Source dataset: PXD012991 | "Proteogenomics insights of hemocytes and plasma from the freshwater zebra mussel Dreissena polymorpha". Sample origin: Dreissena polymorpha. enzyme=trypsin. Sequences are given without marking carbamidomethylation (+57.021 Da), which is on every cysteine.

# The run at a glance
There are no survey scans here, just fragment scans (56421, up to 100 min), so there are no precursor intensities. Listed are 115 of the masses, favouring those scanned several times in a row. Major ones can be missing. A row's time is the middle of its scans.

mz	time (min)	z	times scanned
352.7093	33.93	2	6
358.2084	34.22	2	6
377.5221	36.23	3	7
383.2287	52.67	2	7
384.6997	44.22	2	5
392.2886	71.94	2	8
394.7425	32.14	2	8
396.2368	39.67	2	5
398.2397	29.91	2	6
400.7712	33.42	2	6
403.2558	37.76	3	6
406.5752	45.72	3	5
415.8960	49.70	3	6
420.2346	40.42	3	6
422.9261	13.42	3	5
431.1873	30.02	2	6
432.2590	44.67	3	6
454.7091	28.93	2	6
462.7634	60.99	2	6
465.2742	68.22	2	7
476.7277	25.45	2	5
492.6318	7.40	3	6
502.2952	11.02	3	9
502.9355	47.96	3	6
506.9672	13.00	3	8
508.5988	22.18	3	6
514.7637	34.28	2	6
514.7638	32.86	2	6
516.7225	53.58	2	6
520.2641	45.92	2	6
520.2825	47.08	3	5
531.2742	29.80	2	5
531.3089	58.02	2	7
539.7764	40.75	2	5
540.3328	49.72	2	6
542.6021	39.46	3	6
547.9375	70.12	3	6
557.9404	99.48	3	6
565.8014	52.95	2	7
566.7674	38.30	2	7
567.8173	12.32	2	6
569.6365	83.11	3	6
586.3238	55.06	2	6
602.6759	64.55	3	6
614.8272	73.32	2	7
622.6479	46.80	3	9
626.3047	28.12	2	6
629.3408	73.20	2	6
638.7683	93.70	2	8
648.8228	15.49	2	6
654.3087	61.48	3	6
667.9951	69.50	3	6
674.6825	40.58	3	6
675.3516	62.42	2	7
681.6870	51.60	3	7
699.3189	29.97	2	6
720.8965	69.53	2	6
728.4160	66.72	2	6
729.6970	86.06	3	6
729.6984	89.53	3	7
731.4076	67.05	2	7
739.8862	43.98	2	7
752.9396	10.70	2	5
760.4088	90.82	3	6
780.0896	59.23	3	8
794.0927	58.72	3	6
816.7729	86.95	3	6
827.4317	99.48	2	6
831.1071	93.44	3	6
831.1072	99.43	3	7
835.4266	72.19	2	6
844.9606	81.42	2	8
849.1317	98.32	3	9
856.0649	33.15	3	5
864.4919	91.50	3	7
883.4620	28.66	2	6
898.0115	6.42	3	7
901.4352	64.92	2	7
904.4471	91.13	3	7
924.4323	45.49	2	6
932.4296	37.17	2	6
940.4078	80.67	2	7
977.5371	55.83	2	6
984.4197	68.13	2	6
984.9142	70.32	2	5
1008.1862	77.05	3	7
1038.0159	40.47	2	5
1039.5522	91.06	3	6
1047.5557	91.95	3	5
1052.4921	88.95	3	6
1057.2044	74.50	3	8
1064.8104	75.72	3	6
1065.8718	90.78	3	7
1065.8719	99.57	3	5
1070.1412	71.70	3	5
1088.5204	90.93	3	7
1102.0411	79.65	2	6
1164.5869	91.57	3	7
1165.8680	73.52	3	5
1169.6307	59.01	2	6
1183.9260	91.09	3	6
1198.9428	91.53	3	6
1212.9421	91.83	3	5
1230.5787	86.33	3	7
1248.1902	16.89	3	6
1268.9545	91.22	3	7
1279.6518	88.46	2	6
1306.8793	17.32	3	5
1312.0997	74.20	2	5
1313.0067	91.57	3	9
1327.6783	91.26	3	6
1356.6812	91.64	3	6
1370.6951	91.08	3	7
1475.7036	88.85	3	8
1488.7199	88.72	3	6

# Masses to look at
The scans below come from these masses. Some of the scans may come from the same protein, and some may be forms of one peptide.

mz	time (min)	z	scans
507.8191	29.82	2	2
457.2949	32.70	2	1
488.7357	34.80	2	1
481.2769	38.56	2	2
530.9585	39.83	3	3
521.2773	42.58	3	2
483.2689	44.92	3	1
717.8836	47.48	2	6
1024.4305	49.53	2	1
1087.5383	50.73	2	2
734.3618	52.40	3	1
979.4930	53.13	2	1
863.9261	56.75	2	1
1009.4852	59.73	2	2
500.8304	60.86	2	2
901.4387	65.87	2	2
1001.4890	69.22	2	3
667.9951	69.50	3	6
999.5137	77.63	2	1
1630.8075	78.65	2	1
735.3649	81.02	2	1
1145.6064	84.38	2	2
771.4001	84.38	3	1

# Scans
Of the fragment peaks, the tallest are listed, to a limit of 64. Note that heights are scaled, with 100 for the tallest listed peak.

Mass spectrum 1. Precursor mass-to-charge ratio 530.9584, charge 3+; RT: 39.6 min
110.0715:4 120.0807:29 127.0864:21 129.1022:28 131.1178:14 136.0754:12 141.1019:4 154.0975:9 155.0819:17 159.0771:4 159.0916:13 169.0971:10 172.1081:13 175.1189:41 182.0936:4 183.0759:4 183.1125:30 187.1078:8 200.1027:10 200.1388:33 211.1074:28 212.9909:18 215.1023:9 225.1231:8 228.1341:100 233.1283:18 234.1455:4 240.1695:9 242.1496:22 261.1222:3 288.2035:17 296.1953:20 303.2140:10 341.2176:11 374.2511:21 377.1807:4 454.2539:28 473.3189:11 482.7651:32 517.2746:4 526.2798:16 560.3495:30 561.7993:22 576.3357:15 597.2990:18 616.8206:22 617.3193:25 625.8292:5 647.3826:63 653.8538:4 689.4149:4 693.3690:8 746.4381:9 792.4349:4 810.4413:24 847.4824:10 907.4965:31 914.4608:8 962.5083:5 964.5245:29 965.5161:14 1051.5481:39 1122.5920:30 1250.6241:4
Peptide: LNIQASGPYSSVAKR
Confidence: secure, 99%
Protein: Jacalin-type lectin domain-containing protein (DPMN_032081, A0A9D4M163)
What each peak is:
175.1189 → y1+
303.2140 → y2+
374.2511 → y3+
473.3189 → y4+
560.3495 → y5+
647.3826 → y6+
810.4413 → y7+
907.4965 → y8+
454.2539 → y8++
964.5245 → y9+
482.7651 → y9++
1051.5481 → y10+
526.2798 → y10++
1122.5920 → y11+
561.7993 → y11++
625.8292 → y12++
228.1341 → b2+
341.2176 → b3+
792.4349 → y7-H2O+
517.2746 → y10-H2O++
616.8206 → y12-H2O++
617.3193 → y12-NH3++
211.1074 → b2-NH3+
200.1388 → a2+
127.0864 → int(GP-CO)
155.0819 → int(GP)
159.0771 → int(AS)
169.0971 → int(SV-H2O)
172.1081 → int(QA-CO)
187.1078 → int(SV)
200.1027 → int(QA)
233.1283 → int(PY-CO)
242.1496 → int(IQ)
261.1222 → int(PY)
136.0754 → immonium Y

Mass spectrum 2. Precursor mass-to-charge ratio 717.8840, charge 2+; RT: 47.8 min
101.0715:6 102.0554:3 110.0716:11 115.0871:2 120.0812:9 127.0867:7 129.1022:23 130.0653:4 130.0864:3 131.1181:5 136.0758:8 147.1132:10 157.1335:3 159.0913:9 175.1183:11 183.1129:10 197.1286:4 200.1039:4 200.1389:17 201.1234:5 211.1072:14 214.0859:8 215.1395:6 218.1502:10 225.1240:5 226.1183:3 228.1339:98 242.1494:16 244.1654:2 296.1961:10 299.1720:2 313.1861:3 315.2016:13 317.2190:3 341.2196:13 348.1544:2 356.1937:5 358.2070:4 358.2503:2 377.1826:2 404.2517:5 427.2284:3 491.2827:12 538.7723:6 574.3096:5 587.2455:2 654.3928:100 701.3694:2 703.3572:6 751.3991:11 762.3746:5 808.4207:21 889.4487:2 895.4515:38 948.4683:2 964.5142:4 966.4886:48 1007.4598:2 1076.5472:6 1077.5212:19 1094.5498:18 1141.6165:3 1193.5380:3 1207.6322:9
Against scan 1, this peptide measures about 156.10 Da lighter. Shared peaks include scan 1's b2+ and b3+. Moved by the same mass: that scan's y2+ to 147.1132 (y1+ here), y3+ to 218.1502 (y2+ here), y4+ to 317.2190 (y3+ here), y5+ to 404.2517 (y4+ here), y6+ to 491.2827 (y5+ here).
Peptide: LNIQASGPYSSVAK
Confidence: secure, 99%
Protein: Jacalin-type lectin domain-containing protein (DPMN_032081, A0A9D4M163)
What each peak is:
147.1132 → y1+
218.1502 → y2+
317.2190 → y3+
404.2517 → y4+
491.2827 → y5+
751.3991 → y7+
808.4207 → y8+
895.4515 → y9+
966.4886 → y10+
1094.5498 → y11+
1207.6322 → y12+
228.1339 → b2+
341.2196 → b3+
129.1022 → y1-H2O+
130.0864 → y1-NH3+
201.1234 → y2-NH3+
1076.5472 → y11-H2O+
1077.5212 → y11-NH3+
538.7723 → y11-H2O++
211.1072 → b2-NH3+
200.1389 → a2+
200.1039 → int(QA)
242.1494 → int(IQ)
313.1861 → int(IQA)
348.1544 → int(PYS)
356.1937 → int(NIQ)
427.2284 → int(NIQA)
101.0715 → immonium Q
136.0758 → immonium Y

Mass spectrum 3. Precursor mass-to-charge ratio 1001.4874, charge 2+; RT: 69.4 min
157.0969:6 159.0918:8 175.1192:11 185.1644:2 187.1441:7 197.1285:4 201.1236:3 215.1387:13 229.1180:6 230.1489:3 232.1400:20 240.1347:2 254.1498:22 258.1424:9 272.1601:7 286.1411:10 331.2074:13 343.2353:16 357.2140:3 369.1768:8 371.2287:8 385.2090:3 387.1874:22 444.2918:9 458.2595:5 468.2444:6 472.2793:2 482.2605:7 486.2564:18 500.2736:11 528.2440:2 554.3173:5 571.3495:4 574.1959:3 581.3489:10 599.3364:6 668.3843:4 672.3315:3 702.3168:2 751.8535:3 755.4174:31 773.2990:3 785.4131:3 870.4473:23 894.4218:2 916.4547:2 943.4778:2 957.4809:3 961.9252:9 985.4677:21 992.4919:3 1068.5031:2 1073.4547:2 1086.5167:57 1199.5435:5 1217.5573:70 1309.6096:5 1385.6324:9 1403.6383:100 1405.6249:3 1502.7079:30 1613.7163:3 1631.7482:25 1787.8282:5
Peptide: ITGVEVWMTDDSSHLVGR
Confidence: secure, 99%
Protein: Jacalin-type lectin domain-containing protein (DPMN_032081, A0A9D4M163)
What each peak is:
175.1192 → y1+
232.1400 → y2+
331.2074 → y3+
444.2918 → y4+
581.3489 → y5+
668.3843 → y6+
755.4174 → y7+
870.4473 → y8+
985.4677 → y9+
1086.5167 → y10+
1217.5573 → y11+
1403.6383 → y12+
702.3168 → y12++
1502.7079 → y13+
751.8535 → y13++
1631.7482 → y14+
1787.8282 → y16+
894.4218 → y16++
215.1387 → b2+
272.1601 → b3+
371.2287 → b4+
500.2736 → b5+
599.3364 → b6+
785.4131 → b7+
916.4547 → b8+
1068.5031 → y10-H2O+
1199.5435 → y11-H2O+
1385.6324 → y12-H2O+
1613.7163 → y14-H2O+
197.1285 → b2-H2O+
254.1498 → b3-H2O+
482.2605 → b5-H2O+
187.1441 → a2+
343.2353 → a4+
472.2793 → a5+
992.4919 → precursor-H2O++
157.0969 → int(GV)
201.1236 → int(VE-CO)
229.1180 → int(VE)
240.1347 → int(TGV-H2O)
258.1424 → int(TGV)
286.1411 → int(GVE)
385.2090 → int(GVEV)
387.1874 → int(TGVE)
159.0918 → immonium W

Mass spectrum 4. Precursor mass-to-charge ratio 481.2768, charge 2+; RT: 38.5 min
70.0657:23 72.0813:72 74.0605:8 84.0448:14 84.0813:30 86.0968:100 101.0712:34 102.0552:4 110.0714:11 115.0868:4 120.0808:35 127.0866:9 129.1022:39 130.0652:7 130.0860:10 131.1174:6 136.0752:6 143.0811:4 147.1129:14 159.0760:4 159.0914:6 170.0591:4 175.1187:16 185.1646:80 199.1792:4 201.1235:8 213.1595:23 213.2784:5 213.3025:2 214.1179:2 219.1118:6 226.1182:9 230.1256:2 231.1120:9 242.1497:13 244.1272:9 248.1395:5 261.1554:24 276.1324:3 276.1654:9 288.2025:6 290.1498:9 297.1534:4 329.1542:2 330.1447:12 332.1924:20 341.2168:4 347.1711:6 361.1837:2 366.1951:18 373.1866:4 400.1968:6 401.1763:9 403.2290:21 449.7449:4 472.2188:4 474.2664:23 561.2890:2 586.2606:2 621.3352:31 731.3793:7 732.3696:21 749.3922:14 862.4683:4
Peptide: VLQFAAANK
Confidence: secure, 99%
Protein: Ras GTPase-activating-like protein IQGAP1 (DPMN_106592, A0A9D4K591)
What each peak is:
147.1129 → y1+
261.1554 → y2+
332.1924 → y3+
403.2290 → y4+
474.2664 → y5+
621.3352 → y6+
749.3922 → y7+
213.1595 → b2+
341.2168 → b3+
129.1022 → y1-H2O+
130.0860 → y1-NH3+
244.1272 → y2-NH3+
732.3696 → y7-NH3+
185.1646 → a2+
115.0868 → int(AA-CO)
143.0811 → int(AA)
214.1179 → int(AAA)
219.1118 → int(FA)
242.1497 → int(LQ)
248.1395 → int(QF-CO)
276.1324 → int(QF)
290.1498 → int(FAA)
347.1711 → int(QFA)
361.1837 → int(FAAA)
72.0813 → immonium V
84.0448 → immonium Q-NH3
84.0813 → immonium K-NH3
86.0968 → immonium L/I
101.0712 → immonium Q
120.0808 → immonium F

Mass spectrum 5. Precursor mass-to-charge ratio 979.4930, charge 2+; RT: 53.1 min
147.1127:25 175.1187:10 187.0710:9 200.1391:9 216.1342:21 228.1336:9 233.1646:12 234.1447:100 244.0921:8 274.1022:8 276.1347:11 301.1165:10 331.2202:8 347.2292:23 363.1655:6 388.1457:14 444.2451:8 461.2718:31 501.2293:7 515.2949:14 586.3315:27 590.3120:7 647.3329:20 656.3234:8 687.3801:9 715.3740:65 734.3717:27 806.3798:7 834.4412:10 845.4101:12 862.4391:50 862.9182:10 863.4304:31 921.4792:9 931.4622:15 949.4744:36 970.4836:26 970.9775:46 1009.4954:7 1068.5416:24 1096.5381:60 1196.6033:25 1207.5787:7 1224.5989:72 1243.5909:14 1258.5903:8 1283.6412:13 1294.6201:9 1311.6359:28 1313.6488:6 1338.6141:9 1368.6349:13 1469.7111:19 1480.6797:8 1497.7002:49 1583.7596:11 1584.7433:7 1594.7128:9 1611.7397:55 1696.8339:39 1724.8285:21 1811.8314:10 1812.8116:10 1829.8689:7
Peptide: RTGSLAEFSFQSGENISK
Confidence: probable, 90%
Protein: Jacalin-type lectin domain-containing protein (DPMN_032081, A0A9D4M163)
What each peak is:
147.1127 → y1+
234.1447 → y2+
347.2292 → y3+
461.2718 → y4+
590.3120 → y5+
647.3329 → y6+
734.3717 → y7+
1009.4954 → y9+
1243.5909 → y11+
515.2949 → b5+
586.3315 → b6+
715.3740 → b7+
862.4391 → b8+
949.4744 → b9+
1096.5381 → b10+
1224.5989 → b11+
1311.6359 → b12+
656.3234 → b12++
1497.7002 → b14+
1611.7397 → b15+
806.3798 → b15++
1724.8285 → b16+
862.9182 → b16++
216.1342 → y2-H2O+
444.2451 → y4-NH3+
845.4101 → b8-NH3+
931.4622 → b9-H2O+
1207.5787 → b11-NH3+
1294.6201 → b12-NH3+
1480.6797 → b14-NH3+
1594.7128 → b15-NH3+
687.3801 → a7+
834.4412 → a8+
921.4792 → a9+
1068.5416 → a10+
1196.6033 → a11+
1283.6412 → a12+
1469.7111 → a14+
1696.8339 → a16+
970.4836 → precursor-H2O++
970.9775 → precursor-NH3++
187.0710 → int(GE)
200.1391 → int(NI-CO)
228.1336 → int(NI)
244.0921 → int(EN)
274.1022 → int(SGE)
276.1347 → int(FQ)
301.1165 → int(GEN)
363.1655 → int(SFQ)
388.1457 → int(SGEN)

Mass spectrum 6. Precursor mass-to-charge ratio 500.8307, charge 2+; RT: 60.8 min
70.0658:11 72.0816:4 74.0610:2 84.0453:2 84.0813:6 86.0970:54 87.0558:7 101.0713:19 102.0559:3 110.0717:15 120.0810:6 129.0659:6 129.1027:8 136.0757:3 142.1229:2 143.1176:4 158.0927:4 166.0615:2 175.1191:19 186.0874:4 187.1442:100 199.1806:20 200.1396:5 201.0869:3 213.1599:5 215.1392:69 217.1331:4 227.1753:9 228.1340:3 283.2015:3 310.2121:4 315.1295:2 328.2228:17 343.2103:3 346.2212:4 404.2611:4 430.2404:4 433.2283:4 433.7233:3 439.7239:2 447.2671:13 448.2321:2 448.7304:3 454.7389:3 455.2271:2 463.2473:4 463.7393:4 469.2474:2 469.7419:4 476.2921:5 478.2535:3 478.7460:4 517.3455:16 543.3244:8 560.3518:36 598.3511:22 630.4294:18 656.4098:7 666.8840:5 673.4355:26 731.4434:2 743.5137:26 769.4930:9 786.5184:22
Peptide: TLLILTK[Carbamyl]R
Confidence: probable, 90%
Protein: Ras GTPase-activating-like protein IQGAP1 (DPMN_106592, A0A9D4K591)
What each peak is:
175.1191 → y1+
346.2212 → y2+
447.2671 → y3+
560.3518 → y4+
673.4355 → y5+
786.5184 → y6+
215.1392 → b2+
328.2228 → b3+
158.0927 → y1-NH3+
430.2404 → y3-NH3+
543.3244 → y4-NH3+
656.4098 → y5-NH3+
769.4930 → y6-NH3+
310.2121 → b3-H2O+
74.0610 → a1+
187.1442 → a2+
199.1806 → int(LL-CO)
227.1753 → int(LL)
86.0970 → immonium L/I

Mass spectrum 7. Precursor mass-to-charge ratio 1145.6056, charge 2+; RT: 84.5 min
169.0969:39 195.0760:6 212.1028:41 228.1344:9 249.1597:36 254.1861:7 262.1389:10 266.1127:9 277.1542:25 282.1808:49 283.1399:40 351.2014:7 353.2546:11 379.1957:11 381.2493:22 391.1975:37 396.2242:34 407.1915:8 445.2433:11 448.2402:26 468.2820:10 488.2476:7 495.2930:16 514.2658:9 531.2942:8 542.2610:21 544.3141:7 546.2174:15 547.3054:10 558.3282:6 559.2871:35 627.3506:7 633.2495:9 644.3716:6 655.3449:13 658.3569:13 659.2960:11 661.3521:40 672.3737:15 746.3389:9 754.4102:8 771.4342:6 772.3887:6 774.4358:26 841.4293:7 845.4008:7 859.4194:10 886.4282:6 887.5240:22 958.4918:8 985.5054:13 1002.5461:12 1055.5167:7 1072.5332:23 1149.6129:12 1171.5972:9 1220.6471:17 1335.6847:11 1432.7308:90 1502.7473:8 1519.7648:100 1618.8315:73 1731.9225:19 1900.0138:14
Peptide: YINPAIVSPDAFDIINVSVDK
Confidence: secure, 99%
Protein: Ras GTPase-activating-like protein IQGAP1 (DPMN_106592, A0A9D4K591)
What each peak is:
262.1389 → y2+
448.2402 → y4+
547.3054 → y5+
661.3521 → y6+
774.4358 → y7+
887.5240 → y8+
1002.5461 → y9+
1149.6129 → y10+
1220.6471 → y11+
1335.6847 → y12+
1432.7308 → y13+
1519.7648 → y14+
1618.8315 → y15+
1731.9225 → y16+
1900.0138 → y18+
277.1542 → b2+
391.1975 → b3+
488.2476 → b4+
559.2871 → b5+
672.3737 → b6+
771.4342 → b7+
1502.7473 → y14-NH3+
542.2610 → b5-NH3+
655.3449 → b6-NH3+
754.4102 → b7-NH3+
249.1597 → a2+
531.2942 → a5+
644.3716 → a6+
169.0969 → int(PA)
212.1028 → int(NP)
228.1344 → int(IN)
282.1808 → int(PAI)
283.1399 → int(NPA)
381.2493 → int(PAIV)
396.2242 → int(INPA)
468.2820 → int(PAIVS)
546.2174 → int(PDAFD)

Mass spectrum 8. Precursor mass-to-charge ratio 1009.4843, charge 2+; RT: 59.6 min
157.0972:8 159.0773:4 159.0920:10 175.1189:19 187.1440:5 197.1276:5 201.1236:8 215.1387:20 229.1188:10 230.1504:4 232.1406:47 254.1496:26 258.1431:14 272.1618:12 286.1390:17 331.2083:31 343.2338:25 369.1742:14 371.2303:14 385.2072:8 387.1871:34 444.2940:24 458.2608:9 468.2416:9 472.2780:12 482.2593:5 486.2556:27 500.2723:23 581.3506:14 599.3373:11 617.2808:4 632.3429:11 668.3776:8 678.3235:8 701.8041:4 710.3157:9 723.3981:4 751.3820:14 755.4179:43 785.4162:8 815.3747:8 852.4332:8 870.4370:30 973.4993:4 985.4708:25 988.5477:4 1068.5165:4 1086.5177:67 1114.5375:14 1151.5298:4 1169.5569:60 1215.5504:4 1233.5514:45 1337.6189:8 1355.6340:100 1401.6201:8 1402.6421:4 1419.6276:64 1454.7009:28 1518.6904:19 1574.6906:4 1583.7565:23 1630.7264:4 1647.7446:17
Compared with scan 3, the neutral mass is about 15.99 Da heavier. Recurring here: scan 3's y3+, y4+, y5+, y6+, y7+, y8+, y9+ and y10+. Moved by the same mass, divided by the ion's charge: that scan's y11+ to 1233.5514, y12+ to 1419.6276, y12++ to 710.3157, y13+ to 1518.6904, y14+ to 1647.7446.
Peptide: ITGVEVWM[Oxidation]TDDSSHLVGR
Confidence: secure, 99%
Protein: Jacalin-type lectin domain-containing protein (DPMN_032081, A0A9D4M163)
What each peak is:
175.1189 → y1+
232.1406 → y2+
331.2083 → y3+
444.2940 → y4+
581.3506 → y5+
668.3776 → y6+
755.4179 → y7+
870.4370 → y8+
985.4708 → y9+
1086.5177 → y10+
1233.5514 → y11+
617.2808 → y11++
1419.6276 → y12+
710.3157 → y12++
1518.6904 → y13+
1647.7446 → y14+
215.1387 → b2+
272.1618 → b3+
371.2303 → b4+
500.2723 → b5+
599.3373 → b6+
785.4162 → b7+
1574.6906 → b14+
852.4332 → y8-H2O+
1068.5165 → y10-H2O+
1169.5569 → y11-CH4SO+
1215.5504 → y11-H2O+
1355.6340 → y12-CH4SO+
1401.6201 → y12-H2O+
678.3235 → y12-CH4SO++
701.8041 → y12-NH3++
1454.7009 → y13-CH4SO+
1630.7264 → y14-NH3+
815.3747 → y14-H2O++
197.1276 → b2-H2O+
254.1496 → b3-H2O+
482.2593 → b5-H2O+
187.1440 → a2+
343.2338 → a4+
472.2780 → a5+
157.0972 → int(GV)
159.0773 → int(TG)
201.1236 → int(VE-CO)
229.1188 → int(VE)
258.1431 → int(TGV)
286.1390 → int(GVE)
385.2072 → int(GVEV)
387.1871 → int(TGVE)
159.0920 → immonium W

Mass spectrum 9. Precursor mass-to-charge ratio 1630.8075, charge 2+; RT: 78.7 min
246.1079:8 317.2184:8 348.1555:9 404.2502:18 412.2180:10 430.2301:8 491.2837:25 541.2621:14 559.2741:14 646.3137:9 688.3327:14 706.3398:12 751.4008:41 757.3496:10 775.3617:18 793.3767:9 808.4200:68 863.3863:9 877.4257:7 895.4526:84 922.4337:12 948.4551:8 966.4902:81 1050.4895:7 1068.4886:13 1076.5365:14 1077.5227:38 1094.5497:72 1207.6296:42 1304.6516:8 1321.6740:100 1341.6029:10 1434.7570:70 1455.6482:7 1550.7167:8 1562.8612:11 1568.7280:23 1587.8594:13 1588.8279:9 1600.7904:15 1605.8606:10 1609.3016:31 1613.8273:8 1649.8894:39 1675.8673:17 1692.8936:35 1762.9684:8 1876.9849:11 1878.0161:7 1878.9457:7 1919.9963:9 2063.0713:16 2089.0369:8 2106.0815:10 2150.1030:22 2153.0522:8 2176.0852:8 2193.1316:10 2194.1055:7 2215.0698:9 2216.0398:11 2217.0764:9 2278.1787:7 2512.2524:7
Relative to scan 2, the neutral mass is about 1825.85 Da heavier. Shared peaks include that scan's y4+, y5+, y7+, y8+, y9+, y10+, y11+ and y12+.
Peptide: TGSLAEFSFQSGENISK[Carbamyl]LNIQASGPYSSVAK
Confidence: probable, 90%
Protein: Jacalin-type lectin domain-containing protein (DPMN_032081, A0A9D4M163)
What each peak is:
317.2184 → y3+
404.2502 → y4+
491.2837 → y5+
751.4008 → y7+
808.4200 → y8+
895.4526 → y9+
966.4902 → y10+
1094.5497 → y11+
1207.6296 → y12+
1321.6740 → y13+
1434.7570 → y14+
1605.8606 → y15+
1692.8936 → y16+
1919.9963 → y18+
2106.0815 → y20+
2193.1316 → y21+
246.1079 → b3+
430.2301 → b5+
559.2741 → b6+
706.3398 → b7+
793.3767 → b8+
1068.4886 → b10+
1341.6029 → b13+
1455.6482 → b14+
1568.7280 → b15+
1076.5365 → y11-H2O+
1077.5227 → y11-NH3+
1304.6516 → y13-NH3+
1587.8594 → y15-H2O+
1588.8279 → y15-NH3+
1675.8673 → y16-NH3+
2089.0369 → y20-NH3+
2176.0852 → y21-NH3+
412.2180 → b5-H2O+
541.2621 → b6-H2O+
688.3327 → b7-H2O+
775.3617 → b8-H2O+
922.4337 → b9-H2O+
1050.4895 → b10-H2O+
1550.7167 → b15-H2O+
348.1555 → int(AEF)

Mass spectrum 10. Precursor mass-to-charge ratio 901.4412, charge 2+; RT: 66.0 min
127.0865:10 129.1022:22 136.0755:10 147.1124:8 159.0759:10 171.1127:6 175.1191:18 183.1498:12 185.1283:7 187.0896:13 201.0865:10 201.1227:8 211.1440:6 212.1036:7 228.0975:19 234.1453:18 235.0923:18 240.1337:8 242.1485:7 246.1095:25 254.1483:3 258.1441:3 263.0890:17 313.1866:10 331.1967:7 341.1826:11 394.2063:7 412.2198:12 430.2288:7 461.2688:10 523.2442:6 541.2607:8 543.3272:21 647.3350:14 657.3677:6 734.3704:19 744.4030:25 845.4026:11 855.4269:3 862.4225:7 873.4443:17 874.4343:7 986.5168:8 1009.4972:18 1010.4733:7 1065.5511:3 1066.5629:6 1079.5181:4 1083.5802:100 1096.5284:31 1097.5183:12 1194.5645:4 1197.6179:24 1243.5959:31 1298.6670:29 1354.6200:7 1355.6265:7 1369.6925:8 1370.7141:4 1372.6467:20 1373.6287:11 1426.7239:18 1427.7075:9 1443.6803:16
Against scan 5, the neutral mass is about 156.10 Da lighter. Recurring here: that scan's y1+, y2+, y4+, y6+, y7+, y9+ and y11+. Moved by the same mass: that scan's b6+ to 430.2288 (b5+ here).
Peptide: TGSLAEFSFQSGENISK
Confidence: probable, 90%
Protein: Jacalin-type lectin domain-containing protein (DPMN_032081, A0A9D4M163)
What each peak is:
147.1124 → y1+
234.1453 → y2+
461.2688 → y4+
647.3350 → y6+
734.3704 → y7+
862.4225 → y8+
1009.4972 → y9+
1096.5284 → y10+
1243.5959 → y11+
1372.6467 → y12+
1443.6803 → y13+
159.0759 → b2+
246.1095 → b3+
430.2288 → b5+
129.1022 → y1-H2O+
845.4026 → y8-NH3+
1079.5181 → y10-NH3+
1354.6200 → y12-H2O+
1355.6265 → y12-NH3+
228.0975 → b3-H2O+
341.1826 → b4-H2O+
412.2198 → b5-H2O+
541.2607 → b6-H2O+
1194.5645 → b12-H2O+
240.1337 → int(GSL-H2O)
258.1441 → int(GSL)
Looks chimeric with: MMLGATNPLESNPGTIR (2+), giving y1+ 175.1191, b2+ 263.0890, y5+ 543.3272, y6+ 657.3677, y7+ 744.4030, y8+ 873.4443, y10+ 1083.5802, y11+ 1197.6179, y12+ 1298.6670, y14+ 1426.7239

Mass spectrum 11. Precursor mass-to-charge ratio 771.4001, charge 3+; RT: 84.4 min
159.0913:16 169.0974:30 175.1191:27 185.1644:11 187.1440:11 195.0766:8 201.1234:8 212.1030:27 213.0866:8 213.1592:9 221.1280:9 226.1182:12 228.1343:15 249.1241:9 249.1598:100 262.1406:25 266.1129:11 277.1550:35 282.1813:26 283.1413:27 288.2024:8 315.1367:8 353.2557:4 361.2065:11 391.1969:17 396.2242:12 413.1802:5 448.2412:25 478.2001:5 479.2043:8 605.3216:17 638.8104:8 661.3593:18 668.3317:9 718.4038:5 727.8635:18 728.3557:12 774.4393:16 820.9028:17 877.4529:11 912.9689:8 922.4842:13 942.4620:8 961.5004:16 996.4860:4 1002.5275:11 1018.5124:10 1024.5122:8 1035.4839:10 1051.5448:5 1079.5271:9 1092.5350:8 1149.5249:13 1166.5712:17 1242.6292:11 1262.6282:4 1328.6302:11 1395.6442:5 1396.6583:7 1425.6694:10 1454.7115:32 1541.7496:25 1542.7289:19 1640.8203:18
Compared with scan 7, the neutral mass is about 21.98 Da heavier. Shared peaks include scan 7's b2+, b3+, y2+, y4+, y6+ and y7+. Shifted by that mass: scan 7's y9+ to 1024.5122, y11+ to 1242.6292, y13+ to 1454.7115, y14+ to 1541.7496, y15+ to 1640.8203.
Peptide: YINPAIVSPDAFDIINVSVDK and a sodium ion in place of a proton (+21.982 Da), position not fixed by the fragments
Confidence: probable, 90%
Protein: Ras GTPase-activating-like protein IQGAP1 (DPMN_106592, A0A9D4K591)
What each peak is:
262.1406 → y2+
361.2065 → y3+
448.2412 → y4+
661.3593 → y6+
774.4393 → y7+
1024.5122 → y9+
1242.6292 → y11+
1454.7115 → y13+
727.8635 → y13++
1541.7496 → y14+
1640.8203 → y15+
820.9028 → y15++
877.4529 → y16++
912.9689 → y17++
961.5004 → y18++
1018.5124 → y19++
277.1550 → b2+
391.1969 → b3+
1425.6694 → b13+
249.1598 → a2+
169.0974 → int(PA)
185.1644 → int(IV-CO)
212.1030 → int(NP)
213.0866 → int(PD)
213.1592 → int(IV)
228.1343 → int(IN)
282.1813 → int(PAI)
283.1413 → int(NPA)
396.2242 → int(INPA)

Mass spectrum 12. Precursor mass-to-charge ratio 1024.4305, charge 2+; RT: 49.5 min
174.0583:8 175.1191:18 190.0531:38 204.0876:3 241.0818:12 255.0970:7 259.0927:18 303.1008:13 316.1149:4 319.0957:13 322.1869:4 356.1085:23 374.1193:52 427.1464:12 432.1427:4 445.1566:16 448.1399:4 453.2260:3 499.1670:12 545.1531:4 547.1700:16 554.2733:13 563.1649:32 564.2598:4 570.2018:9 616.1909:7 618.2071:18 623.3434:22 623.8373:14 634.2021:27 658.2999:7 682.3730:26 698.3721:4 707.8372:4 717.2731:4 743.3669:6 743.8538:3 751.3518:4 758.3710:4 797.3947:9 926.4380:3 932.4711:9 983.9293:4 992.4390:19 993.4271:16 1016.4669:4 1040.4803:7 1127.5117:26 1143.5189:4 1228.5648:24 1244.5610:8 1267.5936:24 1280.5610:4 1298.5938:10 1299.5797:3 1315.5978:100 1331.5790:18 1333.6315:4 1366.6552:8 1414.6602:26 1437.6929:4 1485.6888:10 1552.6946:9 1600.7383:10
Peptide: [Acetyl]-M[Oxidation]EEDAVSTSNEDKTMFR
Confidence: secure, 99%
Protein: LIM zinc-binding domain-containing protein (DPMN_012012, A0A9D4N4R2)
What each peak is:
175.1191 → y1+
322.1869 → y2+
453.2260 → y3+
554.2733 → y4+
682.3730 → y5+
797.3947 → y6+
926.4380 → y7+
1040.4803 → y8+
1127.5117 → y9+
564.2598 → y9++
1228.5648 → y10+
1315.5978 → y11+
658.2999 → y11++
1414.6602 → y12+
707.8372 → y12++
1485.6888 → y13+
1600.7383 → y14+
190.0531 → b1+
319.0957 → b2+
448.1399 → b3+
563.1649 → b4+
634.2021 → b5+
255.0970 → b2-CH4SO+
499.1670 → b4-CH4SO+
545.1531 → b4-H2O+
570.2018 → b5-CH4SO+
616.1909 → b5-H2O+
992.4390 → precursor-CH4SO++
241.0818 → int(EE-H2O)
259.0927 → int(EE)
316.1149 → int(EDA)
356.1085 → int(EED-H2O)
374.1193 → int(EED)
445.1566 → int(EEDA)

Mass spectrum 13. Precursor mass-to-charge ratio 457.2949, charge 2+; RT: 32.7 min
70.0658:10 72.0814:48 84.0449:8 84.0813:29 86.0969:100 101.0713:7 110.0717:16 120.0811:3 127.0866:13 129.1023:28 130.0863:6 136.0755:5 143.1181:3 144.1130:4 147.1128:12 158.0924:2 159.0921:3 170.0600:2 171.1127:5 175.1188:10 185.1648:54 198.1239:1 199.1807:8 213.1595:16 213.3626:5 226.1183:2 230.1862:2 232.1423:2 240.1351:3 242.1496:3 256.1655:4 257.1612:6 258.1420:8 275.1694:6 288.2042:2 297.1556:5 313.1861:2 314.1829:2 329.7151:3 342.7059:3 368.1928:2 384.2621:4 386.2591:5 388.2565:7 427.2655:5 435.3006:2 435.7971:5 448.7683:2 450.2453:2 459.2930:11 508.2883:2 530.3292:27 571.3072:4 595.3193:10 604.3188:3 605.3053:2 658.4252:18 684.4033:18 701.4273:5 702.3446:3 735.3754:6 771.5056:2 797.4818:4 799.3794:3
Peptide: no peptide assigned

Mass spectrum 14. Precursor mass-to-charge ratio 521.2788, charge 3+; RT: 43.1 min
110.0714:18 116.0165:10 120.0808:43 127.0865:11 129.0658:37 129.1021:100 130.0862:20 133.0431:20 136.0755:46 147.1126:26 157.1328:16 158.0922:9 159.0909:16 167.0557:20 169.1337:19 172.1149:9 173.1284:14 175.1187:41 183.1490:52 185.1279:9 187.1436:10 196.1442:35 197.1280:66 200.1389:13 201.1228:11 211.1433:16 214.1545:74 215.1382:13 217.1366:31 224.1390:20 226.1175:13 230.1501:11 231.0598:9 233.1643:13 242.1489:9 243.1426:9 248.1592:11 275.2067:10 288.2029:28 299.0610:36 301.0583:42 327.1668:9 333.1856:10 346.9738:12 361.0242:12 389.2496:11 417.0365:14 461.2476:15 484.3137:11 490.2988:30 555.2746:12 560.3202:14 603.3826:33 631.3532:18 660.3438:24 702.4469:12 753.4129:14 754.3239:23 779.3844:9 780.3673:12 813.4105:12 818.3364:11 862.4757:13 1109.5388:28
Peptide: unidentified

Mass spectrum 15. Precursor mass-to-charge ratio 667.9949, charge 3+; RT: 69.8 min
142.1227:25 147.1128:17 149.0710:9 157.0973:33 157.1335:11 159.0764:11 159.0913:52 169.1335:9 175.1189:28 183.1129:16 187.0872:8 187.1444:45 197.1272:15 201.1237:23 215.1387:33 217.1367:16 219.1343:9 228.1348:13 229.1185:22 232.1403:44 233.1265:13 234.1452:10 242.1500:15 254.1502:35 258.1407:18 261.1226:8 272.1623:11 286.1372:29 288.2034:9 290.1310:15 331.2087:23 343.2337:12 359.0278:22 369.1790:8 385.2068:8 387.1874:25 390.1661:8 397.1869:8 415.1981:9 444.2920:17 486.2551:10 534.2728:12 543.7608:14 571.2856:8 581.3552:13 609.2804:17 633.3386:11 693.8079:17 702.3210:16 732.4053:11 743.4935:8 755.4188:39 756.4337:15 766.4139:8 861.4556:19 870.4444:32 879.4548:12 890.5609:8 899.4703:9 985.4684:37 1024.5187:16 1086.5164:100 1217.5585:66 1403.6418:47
Same neutral mass as scan 3, in a different charge state and at about the same time. Recurring here: scan 3's y5+, y7+, y8+, y9+, y10+, y11+, y12+ and y12++.
Peptide: ITGVEVWMTDDSSHLVGR
Confidence: secure, 99%
Protein: Jacalin-type lectin domain-containing protein (DPMN_032081, A0A9D4M163)
What each peak is:
175.1189 → y1+
232.1403 → y2+
331.2087 → y3+
444.2920 → y4+
581.3552 → y5+
755.4188 → y7+
870.4444 → y8+
985.4684 → y9+
1086.5164 → y10+
543.7608 → y10++
1217.5585 → y11+
609.2804 → y11++
1403.6418 → y12+
702.3210 → y12++
215.1387 → b2+
272.1623 → b3+
693.8079 → y12-NH3++
197.1272 → b2-H2O+
254.1502 → b3-H2O+
187.1444 → a2+
157.0973 → int(GV)
159.0764 → int(TG)
201.1237 → int(VE-CO)
229.1185 → int(VE)
286.1372 → int(GVE)
385.2068 → int(GVEV)
387.1874 → int(TGVE)
397.1869 → int(EVW-H2O)
415.1981 → int(EVW)
159.0913 → immonium W

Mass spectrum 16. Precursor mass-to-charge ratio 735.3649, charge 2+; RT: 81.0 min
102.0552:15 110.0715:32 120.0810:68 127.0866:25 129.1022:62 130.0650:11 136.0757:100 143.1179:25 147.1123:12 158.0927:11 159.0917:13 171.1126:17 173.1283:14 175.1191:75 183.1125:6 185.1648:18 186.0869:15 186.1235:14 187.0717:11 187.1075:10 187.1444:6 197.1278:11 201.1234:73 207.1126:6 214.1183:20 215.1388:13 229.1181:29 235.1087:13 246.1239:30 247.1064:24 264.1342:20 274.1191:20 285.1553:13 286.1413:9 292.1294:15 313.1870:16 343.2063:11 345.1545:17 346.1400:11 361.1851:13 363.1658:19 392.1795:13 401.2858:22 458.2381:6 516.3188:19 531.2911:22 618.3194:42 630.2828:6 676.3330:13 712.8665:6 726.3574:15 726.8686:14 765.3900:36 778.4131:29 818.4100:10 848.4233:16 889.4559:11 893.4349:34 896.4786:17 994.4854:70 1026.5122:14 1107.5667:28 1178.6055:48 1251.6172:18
Peptide: QYALTDFDDLLR
Confidence: secure, 99%
Protein: Tubulin--tyrosine ligase-like protein 12 SET-like domain-containing protein (DPMN_042612, A0A9D4CZE8)
What each peak is:
175.1191 → y1+
401.2858 → y3+
516.3188 → y4+
778.4131 → y6+
893.4349 → y7+
994.4854 → y8+
1107.5667 → y9+
1178.6055 → y10+
292.1294 → b2+
363.1658 → b3+
158.0927 → y1-NH3+
274.1191 → b2-H2O+
345.1545 → b3-H2O+
346.1400 → b3-NH3+
458.2381 → b4-H2O+
264.1342 → a2+
726.3574 → precursor-H2O++
187.1444 → int(LT-CO)
197.1278 → int(LT-H2O)
207.1126 → int(YA-CO)
215.1388 → int(LT)
235.1087 → int(YA)
120.0810 → immonium F
136.0757 → immonium Y
Looks chimeric with: DLYANVVLSGGTTM[Oxidation]FSGIADR (3+), giving b2+ 229.1181, y3+ 361.1851, b3+ 392.1795, y5+ 531.2911, y6+ 618.3194, b6+ 676.3330, y7+ 765.3900

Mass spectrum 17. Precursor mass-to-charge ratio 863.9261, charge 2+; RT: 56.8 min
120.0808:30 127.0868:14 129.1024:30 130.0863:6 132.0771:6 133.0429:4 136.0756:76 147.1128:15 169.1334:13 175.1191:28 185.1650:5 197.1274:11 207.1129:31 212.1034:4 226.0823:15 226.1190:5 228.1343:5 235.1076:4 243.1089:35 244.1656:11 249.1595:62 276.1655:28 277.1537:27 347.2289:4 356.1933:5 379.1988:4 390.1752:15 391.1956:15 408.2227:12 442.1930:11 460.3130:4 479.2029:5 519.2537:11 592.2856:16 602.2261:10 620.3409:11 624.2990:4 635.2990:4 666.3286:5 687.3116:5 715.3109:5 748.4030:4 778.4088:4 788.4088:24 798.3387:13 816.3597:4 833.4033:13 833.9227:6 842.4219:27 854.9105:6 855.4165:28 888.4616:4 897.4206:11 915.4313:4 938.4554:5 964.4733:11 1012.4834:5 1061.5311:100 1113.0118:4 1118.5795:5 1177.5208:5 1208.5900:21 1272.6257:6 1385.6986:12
Peptide: YINQFPSEQCITVK
Confidence: secure, 99%
Protein: Tubulin--tyrosine ligase-like protein 12 SET-like domain-containing protein (DPMN_042612, A0A9D4CZE8)
What each peak is:
147.1128 → y1+
347.2289 → y3+
460.3130 → y4+
620.3409 → y5+
748.4030 → y6+
964.4733 → y8+
1061.5311 → y9+
1208.5900 → y10+
277.1537 → b2+
391.1956 → b3+
519.2537 → b4+
666.3286 → b5+
129.1024 → y1-H2O+
130.0863 → y1-NH3+
249.1595 → a2+
854.9105 → precursor-H2O++
855.4165 → precursor-NH3++
228.1343 → int(IN)
243.1089 → int(NQ)
356.1933 → int(INQ)
390.1752 → int(NQF)
442.1930 → int(PSEQ)
602.2261 → int(PSEQC)
715.3109 → int(PSEQCI)
120.0808 → immonium F
133.0429 → immonium C(cam)
136.0756 → immonium Y

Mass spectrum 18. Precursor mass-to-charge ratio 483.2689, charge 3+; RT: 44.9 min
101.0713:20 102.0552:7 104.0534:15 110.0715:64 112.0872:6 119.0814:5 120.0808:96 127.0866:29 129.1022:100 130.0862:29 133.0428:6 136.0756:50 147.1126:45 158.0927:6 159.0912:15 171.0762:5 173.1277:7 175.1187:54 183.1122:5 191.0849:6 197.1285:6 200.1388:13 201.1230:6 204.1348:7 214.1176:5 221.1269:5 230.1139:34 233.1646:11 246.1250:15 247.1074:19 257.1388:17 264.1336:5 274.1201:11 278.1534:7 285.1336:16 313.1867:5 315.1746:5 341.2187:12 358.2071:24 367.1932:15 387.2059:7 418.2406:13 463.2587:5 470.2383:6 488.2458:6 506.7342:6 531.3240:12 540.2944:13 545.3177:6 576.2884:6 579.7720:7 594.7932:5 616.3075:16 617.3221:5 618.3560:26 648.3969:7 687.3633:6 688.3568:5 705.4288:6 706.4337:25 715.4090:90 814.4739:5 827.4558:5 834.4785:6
Peptide: QYLTQVPSLKDR
Confidence: secure, 99%
Protein: Tubulin--tyrosine ligase-like protein 12 SET-like domain-containing protein (DPMN_042612, A0A9D4CZE8)
What each peak is:
175.1187 → y1+
418.2406 → y3+
531.3240 → y4+
618.3560 → y5+
715.4090 → y6+
358.2071 → y6++
814.4739 → y7+
158.0927 → y1-NH3+
463.2587 → y8-NH3++
274.1201 → b2-H2O+
387.2059 → b3-H2O+
488.2458 → b4-H2O+
616.3075 → b5-H2O+
101.0713 → a1+
264.1336 → a2+
112.0872 → immonium R-NH3
136.0756 → immonium Y

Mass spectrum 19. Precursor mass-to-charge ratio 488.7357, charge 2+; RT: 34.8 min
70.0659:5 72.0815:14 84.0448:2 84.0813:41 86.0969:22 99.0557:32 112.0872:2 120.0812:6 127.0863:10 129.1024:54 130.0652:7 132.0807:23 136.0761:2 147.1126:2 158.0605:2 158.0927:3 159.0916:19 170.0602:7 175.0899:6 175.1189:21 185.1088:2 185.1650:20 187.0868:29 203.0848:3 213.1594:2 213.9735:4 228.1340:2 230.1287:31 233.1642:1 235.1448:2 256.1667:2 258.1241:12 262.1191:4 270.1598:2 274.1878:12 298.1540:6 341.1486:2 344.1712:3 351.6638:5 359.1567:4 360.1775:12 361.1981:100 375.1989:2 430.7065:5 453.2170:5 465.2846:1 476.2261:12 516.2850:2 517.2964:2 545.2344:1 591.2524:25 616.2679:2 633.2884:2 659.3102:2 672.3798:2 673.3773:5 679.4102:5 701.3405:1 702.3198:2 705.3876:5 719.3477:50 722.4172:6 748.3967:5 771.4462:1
Peptide: AWKDDWR
Confidence: secure, 99%
Protein: Jacalin-type lectin domain-containing protein (DPMN_032081, A0A9D4M163)
What each peak is:
175.1189 → y1+
361.1981 → y2+
476.2261 → y3+
591.2524 → y4+
719.3477 → y5+
360.1775 → y5++
453.2170 → y6++
258.1241 → b2+
616.2679 → b5+
158.0927 → y1-NH3+
344.1712 → y2-NH3+
701.3405 → y5-H2O+
702.3198 → y5-NH3+
351.6638 → y5-NH3++
230.1287 → a2+
359.1567 → int(KDD)
545.2344 → int(WKDD)
84.0813 → immonium K-NH3
112.0872 → immonium R-NH3
159.0916 → immonium W

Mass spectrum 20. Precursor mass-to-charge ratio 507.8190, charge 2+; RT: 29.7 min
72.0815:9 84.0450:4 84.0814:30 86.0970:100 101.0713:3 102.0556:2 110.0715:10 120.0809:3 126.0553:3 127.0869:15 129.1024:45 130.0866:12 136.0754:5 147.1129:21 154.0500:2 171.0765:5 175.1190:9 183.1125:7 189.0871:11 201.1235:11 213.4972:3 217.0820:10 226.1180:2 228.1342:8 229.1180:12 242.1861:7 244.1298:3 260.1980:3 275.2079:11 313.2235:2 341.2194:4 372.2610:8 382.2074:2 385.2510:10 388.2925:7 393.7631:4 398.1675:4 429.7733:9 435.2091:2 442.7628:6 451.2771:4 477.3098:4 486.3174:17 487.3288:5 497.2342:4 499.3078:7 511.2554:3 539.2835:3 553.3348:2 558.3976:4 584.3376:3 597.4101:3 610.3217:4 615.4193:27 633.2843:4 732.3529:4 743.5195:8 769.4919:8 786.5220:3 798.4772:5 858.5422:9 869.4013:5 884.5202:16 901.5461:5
Peptide: IDK[Carbamyl]GAVLKK
Confidence: probable, 90%
Protein: Jacalin-type lectin domain-containing protein (DPMN_032081, A0A9D4M163)
What each peak is:
147.1129 → y1+
275.2079 → y2+
388.2925 → y3+
558.3976 → y5+
615.4193 → y6+
786.5220 → y7+
393.7631 → y7++
901.5461 → y8+
451.2771 → y8++
229.1180 → b2+
129.1024 → y1-H2O+
130.0866 → y1-NH3+
769.4919 → y7-NH3+
385.2510 → y7-NH3++
884.5202 → y8-NH3+
442.7628 → y8-NH3++
382.2074 → b3-H2O+
511.2554 → b5-NH3+
610.3217 → b6-NH3+
201.1235 → a2+
499.3078 → precursor-NH3++
228.1342 → int(GAV)
242.1861 → int(LK)
341.2194 → int(GAVL)
72.0815 → immonium V
84.0814 → immonium K-NH3
86.0970 → immonium L/I

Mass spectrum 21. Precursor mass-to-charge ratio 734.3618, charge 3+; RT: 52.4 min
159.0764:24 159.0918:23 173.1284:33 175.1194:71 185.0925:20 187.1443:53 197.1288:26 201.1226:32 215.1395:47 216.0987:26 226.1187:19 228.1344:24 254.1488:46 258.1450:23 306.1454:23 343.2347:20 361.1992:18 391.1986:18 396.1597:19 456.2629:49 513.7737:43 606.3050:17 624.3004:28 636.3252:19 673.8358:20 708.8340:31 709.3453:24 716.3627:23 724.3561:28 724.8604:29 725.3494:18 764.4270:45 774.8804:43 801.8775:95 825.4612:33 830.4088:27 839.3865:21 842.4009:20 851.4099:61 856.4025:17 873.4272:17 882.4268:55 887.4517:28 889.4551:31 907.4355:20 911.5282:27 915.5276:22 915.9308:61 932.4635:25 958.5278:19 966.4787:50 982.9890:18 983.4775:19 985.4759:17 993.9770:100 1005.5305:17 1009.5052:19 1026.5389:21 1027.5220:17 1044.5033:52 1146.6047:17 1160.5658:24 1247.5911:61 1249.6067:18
Peptide: none found

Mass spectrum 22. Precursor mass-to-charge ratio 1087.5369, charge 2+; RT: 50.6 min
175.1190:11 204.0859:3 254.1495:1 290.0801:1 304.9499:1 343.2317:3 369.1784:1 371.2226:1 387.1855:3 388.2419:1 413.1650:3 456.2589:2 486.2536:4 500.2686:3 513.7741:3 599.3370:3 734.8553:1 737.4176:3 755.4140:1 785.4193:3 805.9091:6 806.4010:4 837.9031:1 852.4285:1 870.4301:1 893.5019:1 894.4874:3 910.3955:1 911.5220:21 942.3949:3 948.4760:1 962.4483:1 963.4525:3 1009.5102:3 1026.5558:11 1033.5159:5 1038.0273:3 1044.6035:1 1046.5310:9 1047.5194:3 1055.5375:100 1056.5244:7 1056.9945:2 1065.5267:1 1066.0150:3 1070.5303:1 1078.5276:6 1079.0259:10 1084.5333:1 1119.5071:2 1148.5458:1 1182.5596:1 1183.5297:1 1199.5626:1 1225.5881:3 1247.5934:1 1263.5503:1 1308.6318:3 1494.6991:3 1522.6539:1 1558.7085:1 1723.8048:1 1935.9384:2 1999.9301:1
Compared with scan 8, the neutral mass is about 156.11 Da heavier. The peaks in common include scan 8's b4+, b5+, b6+, b7+ and y1+. Moved by the same mass: that scan's y2+ to 388.2419 (y3+ here), y7+ to 911.5220 (y8+ here), y8+ to 1026.5558 (y9+ here).
Peptide: ITGVEVWM[Oxidation]TDDSSHLVGRR
Confidence: secure, 99%
Protein: Jacalin-type lectin domain-containing protein (DPMN_032081, A0A9D4M163)
What each peak is:
175.1190 → y1+
388.2419 → y3+
911.5220 → y8+
1026.5558 → y9+
513.7741 → y9++
837.9031 → y14++
371.2226 → b4+
500.2686 → b5+
599.3370 → b6+
785.4193 → b7+
1033.5159 → b9+
1148.5458 → b10+
1263.5503 → b11+
1999.9301 → b18+
893.5019 → y8-H2O+
894.4874 → y8-NH3+
1009.5102 → y9-NH3+
1225.5881 → y11-NH3+
1558.7085 → y13-NH3+
805.9091 → y14-CH4SO++
254.1495 → b3-H2O+
1084.5333 → b10-CH4SO+
1199.5626 → b11-CH4SO+
343.2317 → a4+
1055.5375 → precursor-CH4SO++
1078.5276 → precursor-H2O++
1079.0259 → precursor-NH3++
387.1855 → int(TGVE)

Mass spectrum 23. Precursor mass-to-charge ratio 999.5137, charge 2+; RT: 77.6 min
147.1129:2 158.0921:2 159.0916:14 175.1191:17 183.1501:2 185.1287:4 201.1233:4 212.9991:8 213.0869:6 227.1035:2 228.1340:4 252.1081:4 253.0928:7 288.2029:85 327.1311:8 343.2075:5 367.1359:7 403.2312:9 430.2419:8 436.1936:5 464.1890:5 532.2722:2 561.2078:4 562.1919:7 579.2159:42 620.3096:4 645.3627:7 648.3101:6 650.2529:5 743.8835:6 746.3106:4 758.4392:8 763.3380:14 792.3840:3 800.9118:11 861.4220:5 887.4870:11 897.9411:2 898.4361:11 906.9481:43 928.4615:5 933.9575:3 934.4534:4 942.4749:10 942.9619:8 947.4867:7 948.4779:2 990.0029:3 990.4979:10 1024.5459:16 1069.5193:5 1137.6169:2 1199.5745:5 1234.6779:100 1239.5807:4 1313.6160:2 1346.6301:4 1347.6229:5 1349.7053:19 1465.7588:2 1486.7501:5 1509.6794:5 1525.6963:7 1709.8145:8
Peptide: IAPDNHDPLHELLEDLR as its M+1 isotope
Confidence: secure, 99%
Protein: Ras GTPase-activating-like protein IQGAP1 (DPMN_106592, A0A9D4K591)
What each peak is:
175.1191 → y1+
288.2029 → y2+
403.2312 → y3+
532.2722 → y4+
645.3627 → y5+
758.4392 → y6+
887.4870 → y7+
1024.5459 → y8+
1137.6169 → y9+
1234.6779 → y10+
1349.7053 → y11+
1486.7501 → y12+
743.8835 → y12++
800.9118 → y13++
906.9481 → y15++
942.4749 → y16++
185.1287 → b2+
648.3101 → b6+
763.3380 → b7+
1239.5807 → b11+
1465.7588 → b13+
1709.8145 → b15+
158.0921 → y1-NH3+
792.3840 → y13-NH3++
897.9411 → y15-H2O++
898.4361 → y15-NH3++
933.9575 → y16-NH3++
746.3106 → b7-NH3+
990.0029 → precursor-H2O++
990.4979 → precursor-NH3++
213.0869 → int(PD)
252.1081 → int(NH)
253.0928 → int(HD)
327.1311 → int(PDN)
367.1359 → int(DNH)
464.1890 → int(PDNH)
579.2159 → int(PDNHD)
934.4534 → y16-NH3++ isotope

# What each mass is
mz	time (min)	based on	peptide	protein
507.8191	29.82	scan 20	IDK[Carbamyl]GAVLKK	Jacalin-type lectin domain-containing protein (A0A9D4M163)
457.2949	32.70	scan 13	unknown	-
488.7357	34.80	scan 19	AWKDDWR	Jacalin-type lectin domain-containing protein (A0A9D4M163)
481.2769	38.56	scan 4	VLQFAAANK	Ras GTPase-activating-like protein IQGAP1 (A0A9D4K591)
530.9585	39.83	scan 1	LNIQASGPYSSVAKR	Jacalin-type lectin domain-containing protein (A0A9D4M163)
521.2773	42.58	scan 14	unknown	-
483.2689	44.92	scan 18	QYLTQVPSLKDR	Tubulin--tyrosine ligase-like protein 12 SET-like domain-containing protein (A0A9D4CZE8)
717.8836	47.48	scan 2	LNIQASGPYSSVAK	Jacalin-type lectin domain-containing protein (A0A9D4M163)
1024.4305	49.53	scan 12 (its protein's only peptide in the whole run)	[Acetyl]-M[Oxidation]EEDAVSTSNEDKTMFR	LIM zinc-binding domain-containing protein (A0A9D4N4R2) (rests on one peptide)
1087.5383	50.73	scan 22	ITGVEVWM[Oxidation]TDDSSHLVGRR	Jacalin-type lectin domain-containing protein (A0A9D4M163)
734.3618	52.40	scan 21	unknown	-
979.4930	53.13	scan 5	RTGSLAEFSFQSGENISK	Jacalin-type lectin domain-containing protein (A0A9D4M163)
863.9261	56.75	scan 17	YINQFPSEQCITVK	Tubulin--tyrosine ligase-like protein 12 SET-like domain-containing protein (A0A9D4CZE8)
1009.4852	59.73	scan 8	ITGVEVWM[Oxidation]TDDSSHLVGR	Jacalin-type lectin domain-containing protein (A0A9D4M163)
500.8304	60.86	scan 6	TLLILTK[Carbamyl]R	Ras GTPase-activating-like protein IQGAP1 (A0A9D4K591)
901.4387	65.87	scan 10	TGSLAEFSFQSGENISK	Jacalin-type lectin domain-containing protein (A0A9D4M163)
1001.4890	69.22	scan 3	ITGVEVWMTDDSSHLVGR	Jacalin-type lectin domain-containing protein (A0A9D4M163)
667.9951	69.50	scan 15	ITGVEVWMTDDSSHLVGR	Jacalin-type lectin domain-containing protein (A0A9D4M163)
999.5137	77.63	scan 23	IAPDNHDPLHELLEDLR as its M+1 isotope	Ras GTPase-activating-like protein IQGAP1 (A0A9D4K591)
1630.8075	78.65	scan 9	TGSLAEFSFQSGENISK[Carbamyl]LNIQASGPYSSVAK	Jacalin-type lectin domain-containing protein (A0A9D4M163)
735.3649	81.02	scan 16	QYALTDFDDLLR	Tubulin--tyrosine ligase-like protein 12 SET-like domain-containing protein (A0A9D4CZE8)
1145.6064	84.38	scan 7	YINPAIVSPDAFDIINVSVDK	Ras GTPase-activating-like protein IQGAP1 (A0A9D4K591)
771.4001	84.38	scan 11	YINPAIVSPDAFDIINVSVDK, carrying a sodium ion in place of a proton (+21.982 Da) at an undetermined site	Ras GTPase-activating-like protein IQGAP1 (A0A9D4K591)

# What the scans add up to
- Scans 1, 2, 3, 5, 8, 9, 10, 15, 19, 20 and 22: 9 peptides of Jacalin-type lectin domain-containing protein (DPMN_032081, A0A9D4M163). These scans cover residues 63-71 and 74-131 of its 365 residues.
- Scans 4, 6, 7, 11 and 23: 4 peptides of Ras GTPase-activating-like protein IQGAP1 (DPMN_106592, A0A9D4K591). These scans cover residues 1317-1337, 1353-1361, 1438-1454 and 1506-1513 of its 1609 residues.
- Scans 16, 17 and 18: 3 peptides of Tubulin--tyrosine ligase-like protein 12 SET-like domain-containing protein (DPMN_042612, A0A9D4CZE8). These scans cover residues 111-122, 332-345 and 485-496 of its 583 residues.